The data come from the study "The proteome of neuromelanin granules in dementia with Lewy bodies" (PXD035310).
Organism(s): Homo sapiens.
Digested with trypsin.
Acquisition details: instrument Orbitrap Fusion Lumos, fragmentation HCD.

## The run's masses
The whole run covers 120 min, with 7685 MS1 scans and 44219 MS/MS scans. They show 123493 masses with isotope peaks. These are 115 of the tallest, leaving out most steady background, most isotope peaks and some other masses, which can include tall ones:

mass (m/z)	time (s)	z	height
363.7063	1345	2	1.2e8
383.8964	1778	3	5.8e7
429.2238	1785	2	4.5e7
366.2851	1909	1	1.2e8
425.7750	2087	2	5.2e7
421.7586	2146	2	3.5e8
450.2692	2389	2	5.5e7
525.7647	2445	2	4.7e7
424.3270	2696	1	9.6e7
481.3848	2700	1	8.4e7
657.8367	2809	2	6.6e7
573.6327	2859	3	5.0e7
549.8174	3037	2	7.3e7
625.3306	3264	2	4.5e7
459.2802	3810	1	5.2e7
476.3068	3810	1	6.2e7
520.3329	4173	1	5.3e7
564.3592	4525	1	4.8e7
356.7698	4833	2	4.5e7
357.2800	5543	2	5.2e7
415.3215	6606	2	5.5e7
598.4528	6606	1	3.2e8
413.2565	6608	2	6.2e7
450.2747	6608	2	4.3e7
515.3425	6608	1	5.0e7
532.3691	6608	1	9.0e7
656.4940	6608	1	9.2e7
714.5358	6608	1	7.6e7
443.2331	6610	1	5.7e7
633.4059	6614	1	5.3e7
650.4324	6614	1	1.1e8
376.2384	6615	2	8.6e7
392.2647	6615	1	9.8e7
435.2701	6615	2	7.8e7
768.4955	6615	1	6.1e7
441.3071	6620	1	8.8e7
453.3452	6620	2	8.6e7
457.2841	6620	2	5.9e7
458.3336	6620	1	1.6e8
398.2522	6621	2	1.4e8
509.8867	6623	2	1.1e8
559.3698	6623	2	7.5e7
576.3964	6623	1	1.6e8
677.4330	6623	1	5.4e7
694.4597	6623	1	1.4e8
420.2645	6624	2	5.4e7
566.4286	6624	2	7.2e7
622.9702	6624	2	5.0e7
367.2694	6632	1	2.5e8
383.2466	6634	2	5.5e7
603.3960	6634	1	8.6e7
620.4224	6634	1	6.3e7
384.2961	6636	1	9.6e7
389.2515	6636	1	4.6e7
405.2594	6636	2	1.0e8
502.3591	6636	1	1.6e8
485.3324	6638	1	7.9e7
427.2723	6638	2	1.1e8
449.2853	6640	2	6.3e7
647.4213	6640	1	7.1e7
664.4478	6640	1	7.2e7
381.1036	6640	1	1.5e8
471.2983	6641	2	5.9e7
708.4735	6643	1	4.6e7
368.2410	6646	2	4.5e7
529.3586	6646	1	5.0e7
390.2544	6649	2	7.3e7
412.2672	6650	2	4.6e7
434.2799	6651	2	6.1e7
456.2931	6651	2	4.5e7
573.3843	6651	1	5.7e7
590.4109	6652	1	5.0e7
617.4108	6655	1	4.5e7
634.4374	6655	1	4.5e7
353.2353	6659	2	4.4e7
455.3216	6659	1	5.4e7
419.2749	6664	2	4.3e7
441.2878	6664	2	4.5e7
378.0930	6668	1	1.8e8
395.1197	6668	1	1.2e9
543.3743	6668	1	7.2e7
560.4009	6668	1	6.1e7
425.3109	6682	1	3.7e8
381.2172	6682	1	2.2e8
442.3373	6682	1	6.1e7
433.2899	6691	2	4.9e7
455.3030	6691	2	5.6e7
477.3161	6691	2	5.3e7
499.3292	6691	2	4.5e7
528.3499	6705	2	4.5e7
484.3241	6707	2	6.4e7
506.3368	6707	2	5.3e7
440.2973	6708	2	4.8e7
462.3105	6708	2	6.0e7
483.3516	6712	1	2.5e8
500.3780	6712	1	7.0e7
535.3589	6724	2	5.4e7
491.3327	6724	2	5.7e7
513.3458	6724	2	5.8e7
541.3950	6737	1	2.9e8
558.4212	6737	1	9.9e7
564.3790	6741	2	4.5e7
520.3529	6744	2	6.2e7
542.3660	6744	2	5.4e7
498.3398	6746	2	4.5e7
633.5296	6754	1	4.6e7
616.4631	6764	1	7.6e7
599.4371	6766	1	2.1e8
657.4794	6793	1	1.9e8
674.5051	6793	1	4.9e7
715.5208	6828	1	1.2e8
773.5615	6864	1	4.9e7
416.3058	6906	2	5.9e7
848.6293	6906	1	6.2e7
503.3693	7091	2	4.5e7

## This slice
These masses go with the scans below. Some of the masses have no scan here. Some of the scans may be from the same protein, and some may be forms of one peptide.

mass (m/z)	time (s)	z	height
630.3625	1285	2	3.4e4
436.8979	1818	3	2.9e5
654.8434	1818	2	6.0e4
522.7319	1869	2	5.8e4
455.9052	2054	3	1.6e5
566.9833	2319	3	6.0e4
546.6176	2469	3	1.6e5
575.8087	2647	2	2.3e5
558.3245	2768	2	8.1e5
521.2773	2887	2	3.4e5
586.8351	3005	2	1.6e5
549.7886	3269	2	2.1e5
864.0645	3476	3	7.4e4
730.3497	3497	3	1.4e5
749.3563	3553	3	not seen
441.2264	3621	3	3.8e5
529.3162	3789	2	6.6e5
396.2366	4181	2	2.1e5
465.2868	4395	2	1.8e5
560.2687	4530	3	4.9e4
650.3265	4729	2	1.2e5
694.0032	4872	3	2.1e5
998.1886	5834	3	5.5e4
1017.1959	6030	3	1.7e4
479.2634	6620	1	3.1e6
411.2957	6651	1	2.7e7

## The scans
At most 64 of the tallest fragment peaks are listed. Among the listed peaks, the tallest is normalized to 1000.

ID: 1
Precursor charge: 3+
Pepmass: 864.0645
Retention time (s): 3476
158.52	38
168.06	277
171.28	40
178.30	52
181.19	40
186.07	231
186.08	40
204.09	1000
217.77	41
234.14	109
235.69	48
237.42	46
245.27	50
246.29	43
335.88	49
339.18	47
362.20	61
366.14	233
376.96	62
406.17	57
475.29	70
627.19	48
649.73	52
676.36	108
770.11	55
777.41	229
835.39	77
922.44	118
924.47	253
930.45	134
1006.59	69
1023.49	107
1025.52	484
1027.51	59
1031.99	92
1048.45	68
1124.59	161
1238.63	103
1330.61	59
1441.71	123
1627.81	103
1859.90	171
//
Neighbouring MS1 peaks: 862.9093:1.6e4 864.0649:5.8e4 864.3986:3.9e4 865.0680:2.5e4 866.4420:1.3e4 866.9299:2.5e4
Interpreted peaks: 234.14 is y2; 362.20 is y3; 475.29 is y4; 676.36 is y6; 777.41 is y7; 924.47 is y8; 1025.52 is y9; 1124.59 is y10; 1238.63 is y11; 186.08 is b2; 835.39 is b8; 168.06 is HexNAc-2H2O; 186.07 is HexNAc-H2O; 204.09 is HexNAc; 366.14 is HexHexNAc; 930.45 is Y0++; 1031.99 is Y1++; 1859.90 is Y0
Proposed peptide: GQSYSVN[+730.2644]VTFTSNIQSK
Estimated confidence: 0.90
Competing matches: none found
Protein: NPC intracellular cholesterol transporter 2 (NPC2, P61916)

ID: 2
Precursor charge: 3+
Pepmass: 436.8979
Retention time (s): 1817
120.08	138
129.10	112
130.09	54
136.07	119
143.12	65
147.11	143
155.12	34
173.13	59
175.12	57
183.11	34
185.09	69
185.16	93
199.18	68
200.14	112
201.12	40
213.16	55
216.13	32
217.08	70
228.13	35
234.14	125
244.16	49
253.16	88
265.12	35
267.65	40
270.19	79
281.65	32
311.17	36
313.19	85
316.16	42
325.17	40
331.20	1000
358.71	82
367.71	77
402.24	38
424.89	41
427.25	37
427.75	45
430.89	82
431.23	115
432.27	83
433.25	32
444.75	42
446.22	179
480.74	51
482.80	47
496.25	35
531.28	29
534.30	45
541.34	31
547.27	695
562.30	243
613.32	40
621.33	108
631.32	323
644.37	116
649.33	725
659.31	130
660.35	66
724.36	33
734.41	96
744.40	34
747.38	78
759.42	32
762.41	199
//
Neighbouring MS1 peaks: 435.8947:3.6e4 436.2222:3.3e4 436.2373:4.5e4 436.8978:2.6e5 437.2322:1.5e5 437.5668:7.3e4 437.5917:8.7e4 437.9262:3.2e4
Interpreted peaks: 147.11 is y1; 234.14 is y2; 331.20 is y3; 446.22 is y4; 547.27 is y5; 660.35 is y6; 747.38 is y7; 270.19 is b2; 433.25 is b3; 562.30 is b4; 281.65 is b4++; 649.33 is b5; 325.17 is b5++; 762.41 is b6; 129.10 is y1-H2O; 130.09 is y1-NH3; 216.13 is y2-H2O; 313.19 is y3-H2O; 253.16 is b2-NH3; 631.32 is b5-H2O; 316.16 is b5-H2O++; 744.40 is b6-H2O; 480.74 is b8-H2O++; 534.30 is a4; 621.33 is a5; 734.41 is a6; 430.89 is parent-H2O+++; 173.13 is int(SL-CO); 183.11 is int(SL-H2O); 185.09 is int(PS); 201.12 is int(SL); 217.08 is int(ES); 136.07 is Y immonium; 431.23 is parent-H2O+++ iso1
Proposed peptide: IRYESLTDPSK
Estimated confidence: 0.99
Competing matches: none found
Protein: Heat shock protein HSP 90-alpha (HSP90AA1, P07900) (or a close relative)

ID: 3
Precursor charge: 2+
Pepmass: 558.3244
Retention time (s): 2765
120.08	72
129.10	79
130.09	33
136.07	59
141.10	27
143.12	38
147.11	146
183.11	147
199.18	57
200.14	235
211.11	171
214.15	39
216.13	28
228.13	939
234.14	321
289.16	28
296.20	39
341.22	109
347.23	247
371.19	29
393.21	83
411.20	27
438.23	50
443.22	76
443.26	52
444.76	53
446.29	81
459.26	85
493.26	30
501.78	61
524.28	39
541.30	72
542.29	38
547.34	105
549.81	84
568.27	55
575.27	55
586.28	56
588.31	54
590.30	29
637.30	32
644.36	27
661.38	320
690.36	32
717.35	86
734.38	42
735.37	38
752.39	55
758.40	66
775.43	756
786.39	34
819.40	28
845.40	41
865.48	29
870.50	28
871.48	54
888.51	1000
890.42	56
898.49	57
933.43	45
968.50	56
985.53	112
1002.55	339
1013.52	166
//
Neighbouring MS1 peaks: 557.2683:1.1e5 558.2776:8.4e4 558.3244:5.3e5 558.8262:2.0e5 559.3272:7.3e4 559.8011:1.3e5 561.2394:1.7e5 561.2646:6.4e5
Interpreted peaks: 147.11 is y1; 234.14 is y2; 347.23 is y3; 446.29 is y4; 547.34 is y5; 661.38 is y6; 775.43 is y7; 888.51 is y8; 444.76 is y8++; 1002.55 is y9; 501.78 is y9++; 228.13 is b2; 341.22 is b3; 129.10 is y1-H2O; 130.09 is y1-NH3; 216.13 is y2-H2O; 644.36 is y6-NH3; 758.40 is y7-NH3; 870.50 is y8-H2O; 871.48 is y8-NH3; 985.53 is y9-NH3; 493.26 is y9-NH3++; 211.11 is b2-NH3; 438.23 is b4-NH3; 752.39 is b7-NH3; 865.48 is b8-NH3; 200.14 is a2; 549.81 is parent-NH3++; 443.22 is int(LNNT)
Proposed peptide: LNLNNTVLSK
Estimated confidence: 0.99
Competing matches: none found
Protein: Bifunctional glutamate/proline--tRNA ligase (EPRS1, P07814)

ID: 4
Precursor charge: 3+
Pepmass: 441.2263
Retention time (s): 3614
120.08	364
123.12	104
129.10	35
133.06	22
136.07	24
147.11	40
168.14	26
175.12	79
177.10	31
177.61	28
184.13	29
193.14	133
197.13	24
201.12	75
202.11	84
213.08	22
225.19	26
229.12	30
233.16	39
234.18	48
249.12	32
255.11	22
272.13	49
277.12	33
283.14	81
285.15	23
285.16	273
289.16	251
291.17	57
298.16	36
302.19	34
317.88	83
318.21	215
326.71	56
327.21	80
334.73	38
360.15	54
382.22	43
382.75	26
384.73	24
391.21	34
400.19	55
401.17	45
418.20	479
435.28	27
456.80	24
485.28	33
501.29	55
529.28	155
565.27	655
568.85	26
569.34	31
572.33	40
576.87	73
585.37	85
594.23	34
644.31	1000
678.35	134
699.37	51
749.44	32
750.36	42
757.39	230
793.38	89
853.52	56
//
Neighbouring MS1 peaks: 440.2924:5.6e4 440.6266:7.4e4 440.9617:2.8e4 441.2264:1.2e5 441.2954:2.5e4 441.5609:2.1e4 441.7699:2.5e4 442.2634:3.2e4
Interpreted peaks: 175.12 is y1; 289.16 is y2; 418.20 is y3; 565.27 is y4; 283.14 is y4++; 678.35 is y5; 793.38 is y6; 285.16 is b2; 382.22 is b3; 529.28 is b4; 644.31 is b5; 757.39 is b6; 272.13 is y2-NH3; 400.19 is y3-H2O; 401.17 is y3-NH3; 501.29 is a4; 201.12 is int(DL-CO); 229.12 is int(DL); 249.12 is int(FE-CO); 277.12 is int(FE); 360.15 is int(PFD); 120.08 is F immonium
Proposed peptide: [+57.0215]-RAPFDLFENR
Estimated confidence: 0.65
Competing matches: other (0.35)
Protein: Heat shock protein HSP 90-alpha (HSP90AA1, P07900), if the peptide is right

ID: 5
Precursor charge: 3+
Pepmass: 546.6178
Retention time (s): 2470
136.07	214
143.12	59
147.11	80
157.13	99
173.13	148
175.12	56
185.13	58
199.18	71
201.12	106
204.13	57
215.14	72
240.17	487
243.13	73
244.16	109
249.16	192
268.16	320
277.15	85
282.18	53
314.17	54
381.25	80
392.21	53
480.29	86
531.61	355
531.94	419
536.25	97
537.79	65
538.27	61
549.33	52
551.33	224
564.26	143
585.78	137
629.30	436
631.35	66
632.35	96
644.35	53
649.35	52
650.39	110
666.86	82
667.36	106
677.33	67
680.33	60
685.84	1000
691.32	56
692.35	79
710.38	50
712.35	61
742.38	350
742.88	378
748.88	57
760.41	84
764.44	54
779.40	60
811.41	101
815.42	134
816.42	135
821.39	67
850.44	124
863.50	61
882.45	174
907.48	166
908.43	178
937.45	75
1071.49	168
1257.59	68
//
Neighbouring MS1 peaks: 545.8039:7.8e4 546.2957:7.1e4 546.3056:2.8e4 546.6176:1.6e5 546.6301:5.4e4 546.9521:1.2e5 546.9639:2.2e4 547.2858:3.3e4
Interpreted peaks: none made
Proposed peptide: unidentified

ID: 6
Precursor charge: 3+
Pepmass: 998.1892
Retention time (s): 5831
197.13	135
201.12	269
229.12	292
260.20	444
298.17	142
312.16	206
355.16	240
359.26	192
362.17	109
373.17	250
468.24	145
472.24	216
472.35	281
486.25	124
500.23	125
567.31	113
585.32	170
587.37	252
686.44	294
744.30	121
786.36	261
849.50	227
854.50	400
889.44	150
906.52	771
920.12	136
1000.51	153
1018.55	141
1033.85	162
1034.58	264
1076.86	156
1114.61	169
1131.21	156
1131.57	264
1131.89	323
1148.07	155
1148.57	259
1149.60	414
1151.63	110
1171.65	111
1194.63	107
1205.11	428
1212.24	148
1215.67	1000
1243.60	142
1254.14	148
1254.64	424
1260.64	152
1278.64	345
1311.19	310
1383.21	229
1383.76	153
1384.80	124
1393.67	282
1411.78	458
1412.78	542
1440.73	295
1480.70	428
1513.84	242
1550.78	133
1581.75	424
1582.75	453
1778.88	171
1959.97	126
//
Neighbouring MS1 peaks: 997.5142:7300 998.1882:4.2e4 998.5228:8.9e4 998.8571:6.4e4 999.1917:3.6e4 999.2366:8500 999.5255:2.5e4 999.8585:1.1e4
Interpreted peaks: 260.20 is y2; 359.26 is y3; 472.35 is y4; 587.37 is y5; 686.44 is y6; 849.50 is y7; 906.52 is y8; 1034.58 is y9; 1149.60 is y10; 1278.64 is y11; 1393.67 is y12; 1480.70 is y13; 1581.75 is y14; 889.44 is y16++; 1148.07 is y20++; 1254.14 is y22++; 229.12 is b2; 373.17 is b4; 486.25 is b5; 585.32 is b6; 854.50 is b8; 1114.61 is b10; 1215.67 is b11; 1411.78 is b13; 1260.64 is y11-H2O; 355.16 is b4-H2O; 468.24 is b5-H2O; 567.31 is b6-H2O; 201.12 is a2; 197.13 is int(PV); 298.17 is int(TPV); 362.17 is int(PYT); 500.23 is int(PVTSD); 1148.57 is y20++ iso1; 1254.64 is y22++ iso1; 1412.78 is b13 iso1; 1582.75 is y14 iso1
Proposed peptide: IDGSLVIRPYTPVTSDEDQGYVDLVIK
Estimated confidence: 0.99
Competing matches: none found
Protein: NADH-cytochrome b5 reductase 1 (CYB5R1, Q9UHQ9)

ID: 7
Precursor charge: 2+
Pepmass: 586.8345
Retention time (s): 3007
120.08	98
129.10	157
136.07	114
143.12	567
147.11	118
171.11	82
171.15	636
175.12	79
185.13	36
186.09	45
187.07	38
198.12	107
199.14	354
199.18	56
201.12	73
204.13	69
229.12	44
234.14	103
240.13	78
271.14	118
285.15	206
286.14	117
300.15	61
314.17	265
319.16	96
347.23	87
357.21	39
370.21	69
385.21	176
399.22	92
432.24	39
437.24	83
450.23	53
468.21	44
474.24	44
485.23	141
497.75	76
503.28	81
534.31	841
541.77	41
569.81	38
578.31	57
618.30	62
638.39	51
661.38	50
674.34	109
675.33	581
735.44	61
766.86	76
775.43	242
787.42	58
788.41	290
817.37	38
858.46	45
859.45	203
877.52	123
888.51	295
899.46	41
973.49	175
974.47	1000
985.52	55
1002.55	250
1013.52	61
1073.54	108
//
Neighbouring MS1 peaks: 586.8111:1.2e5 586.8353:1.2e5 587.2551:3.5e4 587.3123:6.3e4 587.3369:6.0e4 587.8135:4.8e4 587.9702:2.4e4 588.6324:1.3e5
Relative to scan 3, the neutral mass is about 57.02 Da heavier. Shared peaks include that scan's y1, y2, y3, y6, y7, y8 and y9. Shifted by that mass: scan 3's b2 to 285.15.
Interpreted peaks: 147.11 is y1; 234.14 is y2; 347.23 is y3; 661.38 is y6; 775.43 is y7; 888.51 is y8; 1002.55 is y9; 171.11 is b1; 285.15 is b2; 129.10 is y1-H2O; 985.52 is y9-NH3; 143.12 is a1; 578.31 is parent-NH3++
Proposed peptide: [+57.0215]-LNLNNTVLSK
Estimated confidence: 0.90
Competing matches: none found
Protein: Bifunctional glutamate/proline--tRNA ligase (EPRS1, P07814)

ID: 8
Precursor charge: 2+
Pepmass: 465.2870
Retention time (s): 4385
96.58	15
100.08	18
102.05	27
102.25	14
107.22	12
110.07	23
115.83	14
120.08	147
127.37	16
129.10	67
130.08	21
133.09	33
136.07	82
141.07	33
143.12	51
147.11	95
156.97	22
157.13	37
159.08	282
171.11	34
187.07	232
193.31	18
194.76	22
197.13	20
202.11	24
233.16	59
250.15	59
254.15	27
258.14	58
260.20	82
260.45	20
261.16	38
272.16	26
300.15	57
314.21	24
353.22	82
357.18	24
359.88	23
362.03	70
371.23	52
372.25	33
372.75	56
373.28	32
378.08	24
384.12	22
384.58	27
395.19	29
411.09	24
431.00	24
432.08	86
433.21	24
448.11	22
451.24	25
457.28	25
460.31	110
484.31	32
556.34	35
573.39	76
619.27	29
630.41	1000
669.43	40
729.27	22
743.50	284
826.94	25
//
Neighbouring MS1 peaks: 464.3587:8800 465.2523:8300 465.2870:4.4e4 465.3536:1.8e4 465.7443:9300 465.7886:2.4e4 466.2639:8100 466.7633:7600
Interpreted peaks: 147.11 is y1; 260.20 is y2; 373.28 is y3; 460.31 is y4; 573.39 is y5; 630.41 is y6; 743.50 is y7; 372.25 is y7++; 187.07 is b2; 300.15 is b3; 357.18 is b4; 129.10 is y1-H2O; 130.08 is y1-NH3; 159.08 is a2; 272.16 is a3; 143.12 is int(IG-CO); 171.11 is int(IG); 258.14 is int(GIS); 314.21 is int(ISL); 371.23 is int(IGIS)
Proposed peptide: DAIGISLLK
Estimated confidence: 0.99
Competing matches: none found
Protein: N-acylneuraminate cytidylyltransferase (CMAS, Q8NFW8)

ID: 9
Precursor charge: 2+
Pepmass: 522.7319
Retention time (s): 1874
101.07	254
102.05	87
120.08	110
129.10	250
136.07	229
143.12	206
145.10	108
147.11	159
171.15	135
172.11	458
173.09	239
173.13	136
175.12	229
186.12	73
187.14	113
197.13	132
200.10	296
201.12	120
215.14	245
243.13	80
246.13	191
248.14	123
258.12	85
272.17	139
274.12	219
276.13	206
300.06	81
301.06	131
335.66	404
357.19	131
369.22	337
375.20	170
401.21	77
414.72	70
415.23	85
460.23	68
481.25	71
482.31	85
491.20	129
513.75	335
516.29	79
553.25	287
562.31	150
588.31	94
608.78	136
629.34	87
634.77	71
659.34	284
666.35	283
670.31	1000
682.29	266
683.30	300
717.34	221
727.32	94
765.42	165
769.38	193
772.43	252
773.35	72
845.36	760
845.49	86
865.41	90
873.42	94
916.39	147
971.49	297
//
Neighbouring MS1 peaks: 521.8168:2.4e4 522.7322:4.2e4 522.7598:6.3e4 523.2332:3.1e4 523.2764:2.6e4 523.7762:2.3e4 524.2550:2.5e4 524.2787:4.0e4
Interpreted peaks: 175.12 is y1; 553.25 is y4; 682.29 is y5; 845.36 is y6; 916.39 is y7; 200.10 is b2; 101.07 is a1; 172.11 is a2; 102.05 is E immonium; 120.08 is F immonium; 136.07 is Y immonium
Proposed peptide: [+57.0215]-AAYEAFC[+57.0215]R
Estimated confidence: 0.85
Competing matches: other (0.15)
Protein: Succinate-semialdehyde dehydrogenase, mitochondrial (ALDH5A1, P51649)

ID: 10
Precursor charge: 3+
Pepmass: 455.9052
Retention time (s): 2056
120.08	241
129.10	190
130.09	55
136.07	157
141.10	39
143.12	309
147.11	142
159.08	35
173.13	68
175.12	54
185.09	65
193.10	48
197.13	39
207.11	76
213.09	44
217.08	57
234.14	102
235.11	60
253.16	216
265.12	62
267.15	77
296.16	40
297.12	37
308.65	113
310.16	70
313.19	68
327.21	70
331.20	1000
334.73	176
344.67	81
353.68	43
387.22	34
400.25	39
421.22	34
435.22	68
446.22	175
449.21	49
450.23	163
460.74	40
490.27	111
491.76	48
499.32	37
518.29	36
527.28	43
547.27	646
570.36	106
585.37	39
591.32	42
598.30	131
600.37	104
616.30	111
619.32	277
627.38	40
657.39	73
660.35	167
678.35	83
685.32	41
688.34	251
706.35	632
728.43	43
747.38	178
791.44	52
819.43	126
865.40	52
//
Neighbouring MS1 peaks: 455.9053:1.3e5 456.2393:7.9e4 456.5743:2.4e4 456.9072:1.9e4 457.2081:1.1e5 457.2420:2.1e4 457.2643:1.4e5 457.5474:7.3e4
Relative to scan 2, the neutral mass is about 57.02 Da heavier. The peaks in common include that scan's y1, y2, y3, y4, y5, y6 and y7. Moved by the same mass, divided by the ion's charge: scan 2's b2 to 327.21, b3 to 490.27, b4 to 619.32, b4++ to 310.16, b5 to 706.35.
Interpreted peaks: 147.11 is y1; 234.14 is y2; 331.20 is y3; 446.22 is y4; 547.27 is y5; 660.35 is y6; 747.38 is y7; 598.30 is y10++; 327.21 is b2; 490.27 is b3; 619.32 is b4; 310.16 is b4++; 706.35 is b5; 353.68 is b5++; 819.43 is b6; 460.74 is b7++; 129.10 is y1-H2O; 130.09 is y1-NH3; 313.19 is y3-H2O; 688.34 is b5-H2O; 344.67 is b5-H2O++; 143.12 is a1; 591.32 is a4; 678.35 is a5; 791.44 is a6; 450.23 is parent-NH3+++; 185.09 is int(PS); 213.09 is int(DP); 217.08 is int(ES); 449.21 is int(RYE); 136.07 is Y immonium
Proposed peptide: [+57.0215]-IRYESLTDPSK
Estimated confidence: 0.90
Competing matches: none found
Protein: Heat shock protein HSP 90-alpha (HSP90AA1, P07900) (or a close relative)

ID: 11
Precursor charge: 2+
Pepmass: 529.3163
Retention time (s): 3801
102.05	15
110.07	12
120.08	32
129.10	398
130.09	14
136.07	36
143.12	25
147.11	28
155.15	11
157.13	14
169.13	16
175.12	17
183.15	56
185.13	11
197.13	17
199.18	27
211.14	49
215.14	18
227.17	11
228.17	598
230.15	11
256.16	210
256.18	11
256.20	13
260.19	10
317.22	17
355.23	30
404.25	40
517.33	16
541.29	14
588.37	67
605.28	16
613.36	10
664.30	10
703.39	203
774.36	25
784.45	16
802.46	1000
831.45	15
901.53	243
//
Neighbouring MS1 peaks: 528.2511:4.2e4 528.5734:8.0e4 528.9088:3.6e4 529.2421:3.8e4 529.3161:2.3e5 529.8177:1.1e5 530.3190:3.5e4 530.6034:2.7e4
Interpreted peaks: 147.11 is y1; 260.19 is y2; 317.22 is y3; 404.25 is y4; 517.33 is y5; 588.37 is y6; 703.39 is y7; 802.46 is y8; 901.53 is y9; 256.16 is b2; 355.23 is b3; 541.29 is b5; 130.09 is y1-NH3; 784.45 is y8-H2O; 129.10 is a1; 228.17 is a2; 157.13 is int(AL-CO); 185.13 is int(AL)
Proposed peptide: [+57.0215]-VVVDALSGLK
Estimated confidence: 0.80
Competing matches: other (0.20)
Protein: Creatine kinase U-type, mitochondrial (CKMT1A, P12532), if the peptide is right

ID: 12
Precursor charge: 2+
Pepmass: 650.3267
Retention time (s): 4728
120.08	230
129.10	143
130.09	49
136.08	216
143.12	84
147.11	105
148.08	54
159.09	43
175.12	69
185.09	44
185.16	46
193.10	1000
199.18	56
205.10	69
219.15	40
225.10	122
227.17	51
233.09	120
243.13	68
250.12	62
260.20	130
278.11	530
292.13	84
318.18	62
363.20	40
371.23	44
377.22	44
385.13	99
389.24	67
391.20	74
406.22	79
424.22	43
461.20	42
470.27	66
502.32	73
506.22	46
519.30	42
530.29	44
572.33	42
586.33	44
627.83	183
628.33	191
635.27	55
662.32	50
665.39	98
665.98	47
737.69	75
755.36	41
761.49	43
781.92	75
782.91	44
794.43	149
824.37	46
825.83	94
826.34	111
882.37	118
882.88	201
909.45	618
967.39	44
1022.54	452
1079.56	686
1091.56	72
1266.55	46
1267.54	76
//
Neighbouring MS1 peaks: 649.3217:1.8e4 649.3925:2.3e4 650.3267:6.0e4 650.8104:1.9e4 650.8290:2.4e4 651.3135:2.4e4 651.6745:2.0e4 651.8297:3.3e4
Interpreted peaks: 147.11 is y1; 260.20 is y2; 389.24 is y3; 502.32 is y4; 665.39 is y5; 794.43 is y6; 909.45 is y7; 1022.54 is y8; 1079.56 is y9; 278.11 is b2; 391.20 is b3; 506.22 is b4; 635.27 is b5; 129.10 is y1-H2O; 130.09 is y1-NH3; 371.23 is y3-H2O; 193.10 is a1; 250.12 is a2; 363.20 is a3; 243.13 is int(LE); 136.08 is Y immonium
Proposed peptide: [+57.0215]-YGIDEYLELK
Estimated confidence: 0.85
Competing matches: other (0.15)
Protein: Succinate-semialdehyde dehydrogenase, mitochondrial (ALDH5A1, P51649)

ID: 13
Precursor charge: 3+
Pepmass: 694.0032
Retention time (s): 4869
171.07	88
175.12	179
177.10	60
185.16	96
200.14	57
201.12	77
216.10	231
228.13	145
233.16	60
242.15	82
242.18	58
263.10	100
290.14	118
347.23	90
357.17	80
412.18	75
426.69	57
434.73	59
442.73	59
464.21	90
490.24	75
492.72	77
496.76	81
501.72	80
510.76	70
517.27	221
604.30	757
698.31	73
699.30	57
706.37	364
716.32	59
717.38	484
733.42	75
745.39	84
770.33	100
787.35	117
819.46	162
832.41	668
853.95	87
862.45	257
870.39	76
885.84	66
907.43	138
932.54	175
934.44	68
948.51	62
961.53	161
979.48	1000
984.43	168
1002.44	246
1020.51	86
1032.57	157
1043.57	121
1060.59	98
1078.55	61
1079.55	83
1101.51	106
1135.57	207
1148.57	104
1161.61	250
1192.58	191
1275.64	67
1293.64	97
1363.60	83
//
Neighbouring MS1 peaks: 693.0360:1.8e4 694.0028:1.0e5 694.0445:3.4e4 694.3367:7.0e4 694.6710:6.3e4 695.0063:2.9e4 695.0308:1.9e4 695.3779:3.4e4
Interpreted peaks: 175.12 is y1; 290.14 is y2; 517.27 is y4; 604.30 is y5; 717.38 is y6; 832.41 is y7; 979.48 is y8; 490.24 is y8++; 1078.55 is y9; 1135.57 is y10; 1192.58 is y11; 1293.64 is y12; 216.10 is b2; 716.32 is b8; 787.35 is b9; 1002.44 is b12; 1101.51 is b13; 1363.60 is b15; 698.31 is b8-H2O; 870.39 is b10-H2O; 984.43 is b12-H2O; 200.14 is int(NL-CO); 201.12 is int(IS); 228.13 is int(NL); 263.10 is int(FD)
Proposed peptide: [+57.0215]-GTGGVDTAATGGVFDISNLDR
Estimated confidence: 0.30
Competing matches: GTGGVD[+57.0215]TAATGGVFDISNLDR (0.05); other (0.65)
Protein: Creatine kinase U-type, mitochondrial (CKMT1A, P12532), if the peptide is right

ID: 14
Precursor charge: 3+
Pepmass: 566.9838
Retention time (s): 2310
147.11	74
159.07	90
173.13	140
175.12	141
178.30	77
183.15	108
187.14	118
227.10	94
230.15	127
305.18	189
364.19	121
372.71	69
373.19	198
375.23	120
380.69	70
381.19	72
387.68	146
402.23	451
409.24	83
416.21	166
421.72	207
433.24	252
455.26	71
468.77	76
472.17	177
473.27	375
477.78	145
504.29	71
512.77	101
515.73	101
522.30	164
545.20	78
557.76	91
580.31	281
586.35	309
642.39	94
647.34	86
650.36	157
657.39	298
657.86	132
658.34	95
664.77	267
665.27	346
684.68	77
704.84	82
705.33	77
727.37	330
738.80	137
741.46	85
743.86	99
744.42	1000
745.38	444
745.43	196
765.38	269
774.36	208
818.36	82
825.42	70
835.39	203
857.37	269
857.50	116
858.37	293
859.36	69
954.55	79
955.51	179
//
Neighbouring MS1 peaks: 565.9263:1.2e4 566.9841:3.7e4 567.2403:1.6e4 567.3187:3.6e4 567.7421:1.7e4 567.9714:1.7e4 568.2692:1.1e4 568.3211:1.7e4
Interpreted peaks: 147.11 is y1; 305.18 is y3; 402.23 is y4; 473.27 is y5; 586.35 is y6; 657.39 is y7; 744.42 is y8; 372.71 is y8++; 857.50 is y9; 954.55 is y10; 477.78 is y10++; 230.15 is b2; 658.34 is b6; 745.38 is b7; 373.19 is b7++; 421.72 is b8++; 955.51 is b9; 455.26 is y5-H2O; 468.77 is y10-H2O++; 727.37 is b7-H2O; 364.19 is b7-H2O++; 512.77 is b10-H2O++; 159.07 is int(SA); 416.21 is int(TVQS)
Proposed peptide: KTVQSNSPISALAPTGK
Estimated confidence: 0.99
Competing matches: none found
Protein: Vesicle-associated membrane protein-associated protein B/C (VAPB, O95292)

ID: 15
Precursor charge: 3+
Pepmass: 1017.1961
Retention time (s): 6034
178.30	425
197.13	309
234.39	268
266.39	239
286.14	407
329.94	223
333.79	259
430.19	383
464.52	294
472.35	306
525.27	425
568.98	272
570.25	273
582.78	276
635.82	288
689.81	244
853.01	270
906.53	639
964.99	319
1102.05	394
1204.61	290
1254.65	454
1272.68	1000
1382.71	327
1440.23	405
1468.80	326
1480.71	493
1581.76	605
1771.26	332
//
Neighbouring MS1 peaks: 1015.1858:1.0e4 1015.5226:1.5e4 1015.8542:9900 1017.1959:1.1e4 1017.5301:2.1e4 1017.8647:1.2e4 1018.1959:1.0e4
Interpreted peaks: 472.35 is y4; 906.53 is y8; 1480.71 is y13; 1581.76 is y14; 1204.61 is y21++; 1382.71 is y25++; 1440.23 is y26++; 286.14 is b2; 430.19 is b4; 1272.68 is b11; 1468.80 is b13; 525.27 is b5-H2O; 197.13 is int(PV)
Proposed peptide: [+57.0215]-IDGSLVIRPYTPVTSDEDQGYVDLVIK
Estimated confidence: 0.30
Competing matches: other (0.70)
Protein: NADH-cytochrome b5 reductase 1 (CYB5R1, Q9UHQ9), if the peptide is right

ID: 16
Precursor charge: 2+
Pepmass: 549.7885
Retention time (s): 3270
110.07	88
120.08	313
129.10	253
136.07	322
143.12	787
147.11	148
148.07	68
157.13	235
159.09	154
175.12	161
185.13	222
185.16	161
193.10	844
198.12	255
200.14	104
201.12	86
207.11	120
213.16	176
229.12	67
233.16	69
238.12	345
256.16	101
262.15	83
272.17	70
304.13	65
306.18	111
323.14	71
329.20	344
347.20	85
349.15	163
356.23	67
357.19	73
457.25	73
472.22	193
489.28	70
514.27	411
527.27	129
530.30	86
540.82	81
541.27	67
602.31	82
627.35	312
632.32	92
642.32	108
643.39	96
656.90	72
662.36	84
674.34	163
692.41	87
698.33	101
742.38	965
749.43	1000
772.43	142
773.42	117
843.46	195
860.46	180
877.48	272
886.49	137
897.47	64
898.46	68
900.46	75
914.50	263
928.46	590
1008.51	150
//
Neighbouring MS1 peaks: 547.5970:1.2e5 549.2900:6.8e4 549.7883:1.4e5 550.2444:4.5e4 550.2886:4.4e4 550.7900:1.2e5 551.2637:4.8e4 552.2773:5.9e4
Interpreted peaks: 175.12 is y1; 272.17 is y2; 457.25 is y4; 514.27 is y5; 627.35 is y6; 742.38 is y7; 928.46 is y8; 357.19 is b2; 472.22 is b3; 642.32 is b5; 143.12 is a1; 329.20 is a2; 541.27 is parent-NH3++; 159.09 is W immonium
Proposed peptide: [+57.0215]-LWDIGGQPR
Estimated confidence: 0.45
Competing matches: [+57.0215]-IWDIGGQPR (0.45)
Protein: ADP-ribosylation factor-like protein 8A (ARL8A, Q96BM9) (or a close relative)

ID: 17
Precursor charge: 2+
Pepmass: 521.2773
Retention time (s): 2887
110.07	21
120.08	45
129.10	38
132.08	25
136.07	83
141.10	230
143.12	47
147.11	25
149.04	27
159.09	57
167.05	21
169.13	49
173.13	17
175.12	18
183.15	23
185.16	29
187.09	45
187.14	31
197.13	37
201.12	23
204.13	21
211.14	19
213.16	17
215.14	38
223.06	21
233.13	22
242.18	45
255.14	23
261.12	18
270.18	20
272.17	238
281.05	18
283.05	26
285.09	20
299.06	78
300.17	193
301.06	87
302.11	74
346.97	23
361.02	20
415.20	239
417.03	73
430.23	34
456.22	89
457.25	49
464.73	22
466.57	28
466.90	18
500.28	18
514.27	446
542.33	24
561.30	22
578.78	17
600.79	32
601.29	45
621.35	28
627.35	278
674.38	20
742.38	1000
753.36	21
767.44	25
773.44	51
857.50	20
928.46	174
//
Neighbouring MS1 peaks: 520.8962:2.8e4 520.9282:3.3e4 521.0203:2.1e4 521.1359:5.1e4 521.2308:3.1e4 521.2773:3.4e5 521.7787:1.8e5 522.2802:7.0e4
Interpreted peaks: 175.12 is y1; 457.25 is y4; 514.27 is y5; 627.35 is y6; 742.38 is y7; 928.46 is y8; 464.73 is y8++; 300.17 is b2; 415.20 is b3; 255.14 is y2-NH3; 456.22 is y8-NH3++; 753.36 is b7-NH3; 302.11 is int(WD); 159.09 is W immonium
Proposed peptide: LWDIGGQPR
Estimated confidence: 0.65
Competing matches: IWDIGGQPR (0.35)
Protein: ADP-ribosylation factor-like protein 8A (ARL8A, Q96BM9) (or a close relative)

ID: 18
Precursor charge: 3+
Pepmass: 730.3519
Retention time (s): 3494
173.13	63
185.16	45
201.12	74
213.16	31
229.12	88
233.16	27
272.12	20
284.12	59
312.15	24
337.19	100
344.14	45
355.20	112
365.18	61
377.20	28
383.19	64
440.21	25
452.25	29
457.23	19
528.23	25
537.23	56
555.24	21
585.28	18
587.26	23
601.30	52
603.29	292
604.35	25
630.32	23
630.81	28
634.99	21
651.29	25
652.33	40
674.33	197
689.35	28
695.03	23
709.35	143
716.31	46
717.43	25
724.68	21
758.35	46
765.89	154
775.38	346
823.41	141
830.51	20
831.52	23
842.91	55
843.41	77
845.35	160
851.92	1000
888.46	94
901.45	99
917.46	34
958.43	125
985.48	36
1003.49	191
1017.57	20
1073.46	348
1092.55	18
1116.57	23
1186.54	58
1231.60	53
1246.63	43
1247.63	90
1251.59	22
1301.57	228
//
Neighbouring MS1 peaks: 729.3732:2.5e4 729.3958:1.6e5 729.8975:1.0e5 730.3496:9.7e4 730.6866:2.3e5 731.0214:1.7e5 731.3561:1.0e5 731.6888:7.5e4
Interpreted peaks: 377.20 is y3; 603.29 is y5; 674.33 is y6; 775.38 is y7; 888.46 is y8; 1003.49 is y9; 1116.57 is y10; 1231.60 is y11; 587.26 is b5; 716.31 is b6; 845.35 is b7; 958.43 is b8; 1073.46 is b9; 537.23 is b9++; 1186.54 is b10; 1301.57 is b11; 651.29 is b11++; 758.35 is b13++; 585.28 is y5-H2O; 985.48 is y9-H2O; 312.15 is b3-NH3; 440.21 is b4-H2O; 528.23 is b9-H2O++; 724.68 is parent-NH3+++; 201.12 is int(ID-CO); 229.12 is int(ID); 344.14 is int(DID); 457.23 is int(IDID)
Proposed peptide: KAEEEEEIDIDLTAPETEK
Estimated confidence: 0.99
Competing matches: none found
Protein: Purkinje cell protein 4-like protein 1 (PCP4L1, A6NKN8)

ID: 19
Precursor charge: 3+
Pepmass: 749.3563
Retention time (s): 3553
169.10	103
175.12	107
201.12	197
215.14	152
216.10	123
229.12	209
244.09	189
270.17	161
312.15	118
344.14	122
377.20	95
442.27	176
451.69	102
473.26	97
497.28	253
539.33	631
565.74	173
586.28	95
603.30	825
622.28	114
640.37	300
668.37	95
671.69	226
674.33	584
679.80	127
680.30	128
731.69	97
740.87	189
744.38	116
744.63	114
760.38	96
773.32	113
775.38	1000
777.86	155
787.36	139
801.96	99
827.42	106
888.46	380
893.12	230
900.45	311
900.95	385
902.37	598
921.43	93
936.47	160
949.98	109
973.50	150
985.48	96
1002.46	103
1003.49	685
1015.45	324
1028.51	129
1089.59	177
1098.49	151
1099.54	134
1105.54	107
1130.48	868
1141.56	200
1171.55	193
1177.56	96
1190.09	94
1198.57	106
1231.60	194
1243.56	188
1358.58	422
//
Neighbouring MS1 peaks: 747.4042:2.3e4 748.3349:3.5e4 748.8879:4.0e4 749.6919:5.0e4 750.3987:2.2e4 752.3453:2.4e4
Interpreted peaks: 377.20 is y3; 603.30 is y5; 674.33 is y6; 775.38 is y7; 888.46 is y8; 1003.49 is y9; 1231.60 is y11; 773.32 is b6; 902.37 is b7; 451.69 is b7++; 1015.45 is b8; 1130.48 is b9; 565.74 is b9++; 1243.56 is b10; 622.28 is b10++; 1358.58 is b11; 679.80 is b11++; 985.48 is y9-H2O; 1099.54 is y10-NH3; 777.86 is b13-H2O++; 169.10 is int(AP); 201.12 is int(ID-CO); 215.14 is int(LT); 229.12 is int(ID); 344.14 is int(DID); 680.30 is b11++ iso1
Proposed peptide: K[+57.0215]AEEEEEIDIDLTAPETEK
Estimated confidence: 0.15
Competing matches: KAEEEE[+57.0215]EIDIDLTAPETEK (0.15); KAEE[+57.0215]EEEIDIDLTAPETEK (0.15); KAEEE[+57.0215]EEIDIDLTAPETEK (0.15); other (0.40)
Protein: Purkinje cell protein 4-like protein 1 (PCP4L1, A6NKN8), if the peptide is right

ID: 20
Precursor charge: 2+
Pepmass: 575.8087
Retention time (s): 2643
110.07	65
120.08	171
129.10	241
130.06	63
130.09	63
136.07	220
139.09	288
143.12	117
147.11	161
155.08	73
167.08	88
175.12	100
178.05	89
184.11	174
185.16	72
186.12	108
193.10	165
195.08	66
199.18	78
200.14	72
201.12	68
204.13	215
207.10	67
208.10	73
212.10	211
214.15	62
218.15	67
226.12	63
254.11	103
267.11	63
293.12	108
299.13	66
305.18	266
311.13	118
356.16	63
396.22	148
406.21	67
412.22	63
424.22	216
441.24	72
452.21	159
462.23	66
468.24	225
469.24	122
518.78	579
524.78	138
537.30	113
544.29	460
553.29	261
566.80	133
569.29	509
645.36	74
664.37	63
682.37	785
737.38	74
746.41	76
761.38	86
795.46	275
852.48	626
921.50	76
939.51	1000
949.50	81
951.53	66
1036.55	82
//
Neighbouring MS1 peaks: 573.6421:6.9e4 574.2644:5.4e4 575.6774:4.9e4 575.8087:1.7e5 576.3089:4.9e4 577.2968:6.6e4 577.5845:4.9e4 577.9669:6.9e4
Interpreted peaks: 147.11 is y1; 204.13 is y2; 305.18 is y3; 468.24 is y4; 569.29 is y5; 682.37 is y6; 795.46 is y7; 852.48 is y8; 939.51 is y9; 1036.55 is y10; 518.78 is y10++; 212.10 is b2; 299.13 is b3; 356.16 is b4; 469.24 is b5; 129.10 is y1-H2O; 130.09 is y1-NH3; 186.12 is y2-H2O; 664.37 is y6-H2O; 921.50 is y9-H2O; 184.11 is a2; 441.24 is a5; 566.80 is parent-H2O++; 136.07 is Y immonium
Proposed peptide: [+57.0215]-GPSGLLTYTGK
Estimated confidence: 0.80
Competing matches: other (0.20)
Protein: NADH-cytochrome b5 reductase 1 (CYB5R1, Q9UHQ9), if the peptide is right

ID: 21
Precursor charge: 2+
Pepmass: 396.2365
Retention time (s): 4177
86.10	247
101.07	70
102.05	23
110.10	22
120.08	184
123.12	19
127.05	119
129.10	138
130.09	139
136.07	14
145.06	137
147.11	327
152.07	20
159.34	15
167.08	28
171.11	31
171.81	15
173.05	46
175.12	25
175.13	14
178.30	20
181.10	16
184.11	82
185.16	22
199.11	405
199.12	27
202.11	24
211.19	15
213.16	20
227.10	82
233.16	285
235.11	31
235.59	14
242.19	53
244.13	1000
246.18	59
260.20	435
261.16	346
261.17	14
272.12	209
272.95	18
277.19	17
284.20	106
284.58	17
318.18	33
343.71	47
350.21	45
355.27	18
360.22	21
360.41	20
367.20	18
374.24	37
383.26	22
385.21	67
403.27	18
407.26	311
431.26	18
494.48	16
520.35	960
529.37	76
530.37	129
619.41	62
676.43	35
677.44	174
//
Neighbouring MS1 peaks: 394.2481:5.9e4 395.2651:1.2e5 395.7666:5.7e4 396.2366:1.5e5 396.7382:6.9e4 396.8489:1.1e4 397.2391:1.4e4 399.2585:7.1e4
Interpreted peaks: 147.11 is y1; 260.20 is y2; 407.26 is y3; 520.35 is y4; 619.41 is y5; 676.43 is y6; 173.05 is b2; 272.12 is b3; 385.21 is b4; 129.10 is y1-H2O; 130.09 is y1-NH3; 242.19 is y2-H2O; 367.20 is b4-H2O; 145.06 is a2; 244.13 is a3; 185.16 is int(VL-CO); 213.16 is int(VL); 233.16 is int(LF-CO); 261.16 is int(LF); 360.22 is int(VLF); 374.24 is int(LFL); 86.10 is L/I immonium; 120.08 is F immonium
Proposed peptide: DGVLFLK
Estimated confidence: 0.50
Competing matches: DGVIFLK (0.50)
Protein: RNA-binding protein 12B (RBM12B, Q8IXT5) (or a close relative)

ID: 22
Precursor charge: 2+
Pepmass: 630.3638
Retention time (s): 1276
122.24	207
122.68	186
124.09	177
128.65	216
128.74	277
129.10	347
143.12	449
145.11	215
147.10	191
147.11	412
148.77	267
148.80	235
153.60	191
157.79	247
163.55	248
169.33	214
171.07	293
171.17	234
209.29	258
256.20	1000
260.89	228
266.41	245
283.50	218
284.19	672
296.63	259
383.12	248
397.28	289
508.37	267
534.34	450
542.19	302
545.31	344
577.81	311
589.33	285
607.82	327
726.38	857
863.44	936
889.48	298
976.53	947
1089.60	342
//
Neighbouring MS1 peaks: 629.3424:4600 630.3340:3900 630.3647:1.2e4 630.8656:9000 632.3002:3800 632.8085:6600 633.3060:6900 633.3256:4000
Interpreted peaks: 147.11 is y1; 589.33 is y6; 726.38 is y7; 863.44 is y8; 976.53 is y9; 1089.60 is y10; 545.31 is y10++; 284.19 is b2; 397.28 is b3; 534.34 is b4; 129.10 is y1-H2O; 143.12 is a1; 256.20 is a2
Proposed peptide: [+57.0215]-ILLHHAANSVK
Estimated confidence: 0.85
Competing matches: other (0.15)
Protein: Succinate-semialdehyde dehydrogenase, mitochondrial (ALDH5A1, P51649)

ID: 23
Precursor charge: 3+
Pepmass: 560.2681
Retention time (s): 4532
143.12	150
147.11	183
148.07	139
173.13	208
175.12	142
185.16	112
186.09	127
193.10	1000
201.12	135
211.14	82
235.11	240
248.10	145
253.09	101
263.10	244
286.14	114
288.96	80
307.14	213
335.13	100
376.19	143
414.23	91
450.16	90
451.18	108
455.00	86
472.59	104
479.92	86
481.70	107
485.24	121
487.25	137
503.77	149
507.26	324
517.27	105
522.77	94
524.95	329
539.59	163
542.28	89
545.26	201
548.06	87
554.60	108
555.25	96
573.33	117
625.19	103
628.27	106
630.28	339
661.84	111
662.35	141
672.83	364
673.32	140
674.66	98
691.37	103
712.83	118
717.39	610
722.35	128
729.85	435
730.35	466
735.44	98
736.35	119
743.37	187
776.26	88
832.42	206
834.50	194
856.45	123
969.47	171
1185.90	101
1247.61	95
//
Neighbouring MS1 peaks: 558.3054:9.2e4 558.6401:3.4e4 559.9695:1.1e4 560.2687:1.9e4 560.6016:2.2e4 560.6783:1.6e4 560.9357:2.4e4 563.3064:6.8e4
Interpreted peaks: 147.11 is y1; 307.14 is y2; 507.26 is y4; 717.39 is y6; 832.42 is y7; 969.47 is y8; 485.24 is y8++; 672.83 is y11++; 729.85 is y12++; 335.13 is b2; 450.16 is b3; 481.70 is b7++; 630.28 is b10++; 193.10 is a1; 376.19 is int(DFL); 730.35 is y12++ iso1
Proposed peptide: [+57.0215]-YNDFLHDPLSLC[+57.0215]K
Estimated confidence: 0.80
Competing matches: other (0.20)
Protein: Putative phospholipase B-like 2 (PLBD2, Q8NHP8), if the peptide is right

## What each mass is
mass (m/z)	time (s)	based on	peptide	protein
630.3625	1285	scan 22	[+57.0215]-ILLHHAANSVK	ALDH5A1
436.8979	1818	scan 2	IRYESLTDPSK	HSP90AA1 (or a close relative)
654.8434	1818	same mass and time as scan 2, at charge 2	IRYESLTDPSK	HSP90AA1 (or a close relative)
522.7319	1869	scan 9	[+57.0215]-AAYEAFC[+57.0215]R	ALDH5A1
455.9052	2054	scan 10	[+57.0215]-IRYESLTDPSK	HSP90AA1 (or a close relative)
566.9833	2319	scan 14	KTVQSNSPISALAPTGK	VAPB
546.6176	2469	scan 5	not assigned	-
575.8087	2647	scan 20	[+57.0215]-GPSGLLTYTGK (uncertain)	CYB5R1, if the peptide is right
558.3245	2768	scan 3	LNLNNTVLSK	EPRS1
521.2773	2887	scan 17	LWDIGGQPR (I or L uncertain)	ARL8A (or a close relative)
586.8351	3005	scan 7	[+57.0215]-LNLNNTVLSK	EPRS1
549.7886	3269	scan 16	[+57.0215]-LWDIGGQPR (I or L uncertain)	ARL8A (or a close relative)
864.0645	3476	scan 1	GQSYSVN[+730.2644]VTFTSNIQSK	NPC2
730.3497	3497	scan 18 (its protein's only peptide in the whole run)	KAEEEEEIDIDLTAPETEK	PCP4L1 (rests on one peptide)
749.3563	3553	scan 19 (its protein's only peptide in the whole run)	K[+57.0215]AEEEEEIDIDLTAPETEK (only a guess)	PCP4L1, if the peptide is right (rests on one peptide)
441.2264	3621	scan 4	[+57.0215]-RAPFDLFENR (uncertain)	HSP90AA1, if the peptide is right
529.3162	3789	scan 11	[+57.0215]-VVVDALSGLK (uncertain)	CKMT1A, if the peptide is right
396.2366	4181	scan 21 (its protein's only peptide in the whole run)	DGVLFLK (I or L uncertain)	RBM12B (or a close relative) (rests on one peptide)
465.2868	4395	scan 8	DAIGISLLK	CMAS
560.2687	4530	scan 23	[+57.0215]-YNDFLHDPLSLC[+57.0215]K (uncertain)	PLBD2, if the peptide is right
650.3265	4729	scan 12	[+57.0215]-YGIDEYLELK	ALDH5A1
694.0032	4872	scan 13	[+57.0215]-GTGGVDTAATGGVFDISNLDR (only a guess)	CKMT1A, if the peptide is right
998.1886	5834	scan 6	IDGSLVIRPYTPVTSDEDQGYVDLVIK	CYB5R1
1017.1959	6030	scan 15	[+57.0215]-IDGSLVIRPYTPVTSDEDQGYVDLVIK (only a guess)	CYB5R1, if the peptide is right
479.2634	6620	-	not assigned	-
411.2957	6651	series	likely a PEG-type polymer or detergent, in a series with steps of C2H4O	-

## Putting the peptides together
- Scans 9, 12 and 22: 3 peptides of Succinate-semialdehyde dehydrogenase, mitochondrial (ALDH5A1, P51649). These scans cover residues 104-111, 291-301 and 519-528 of its 535 residues.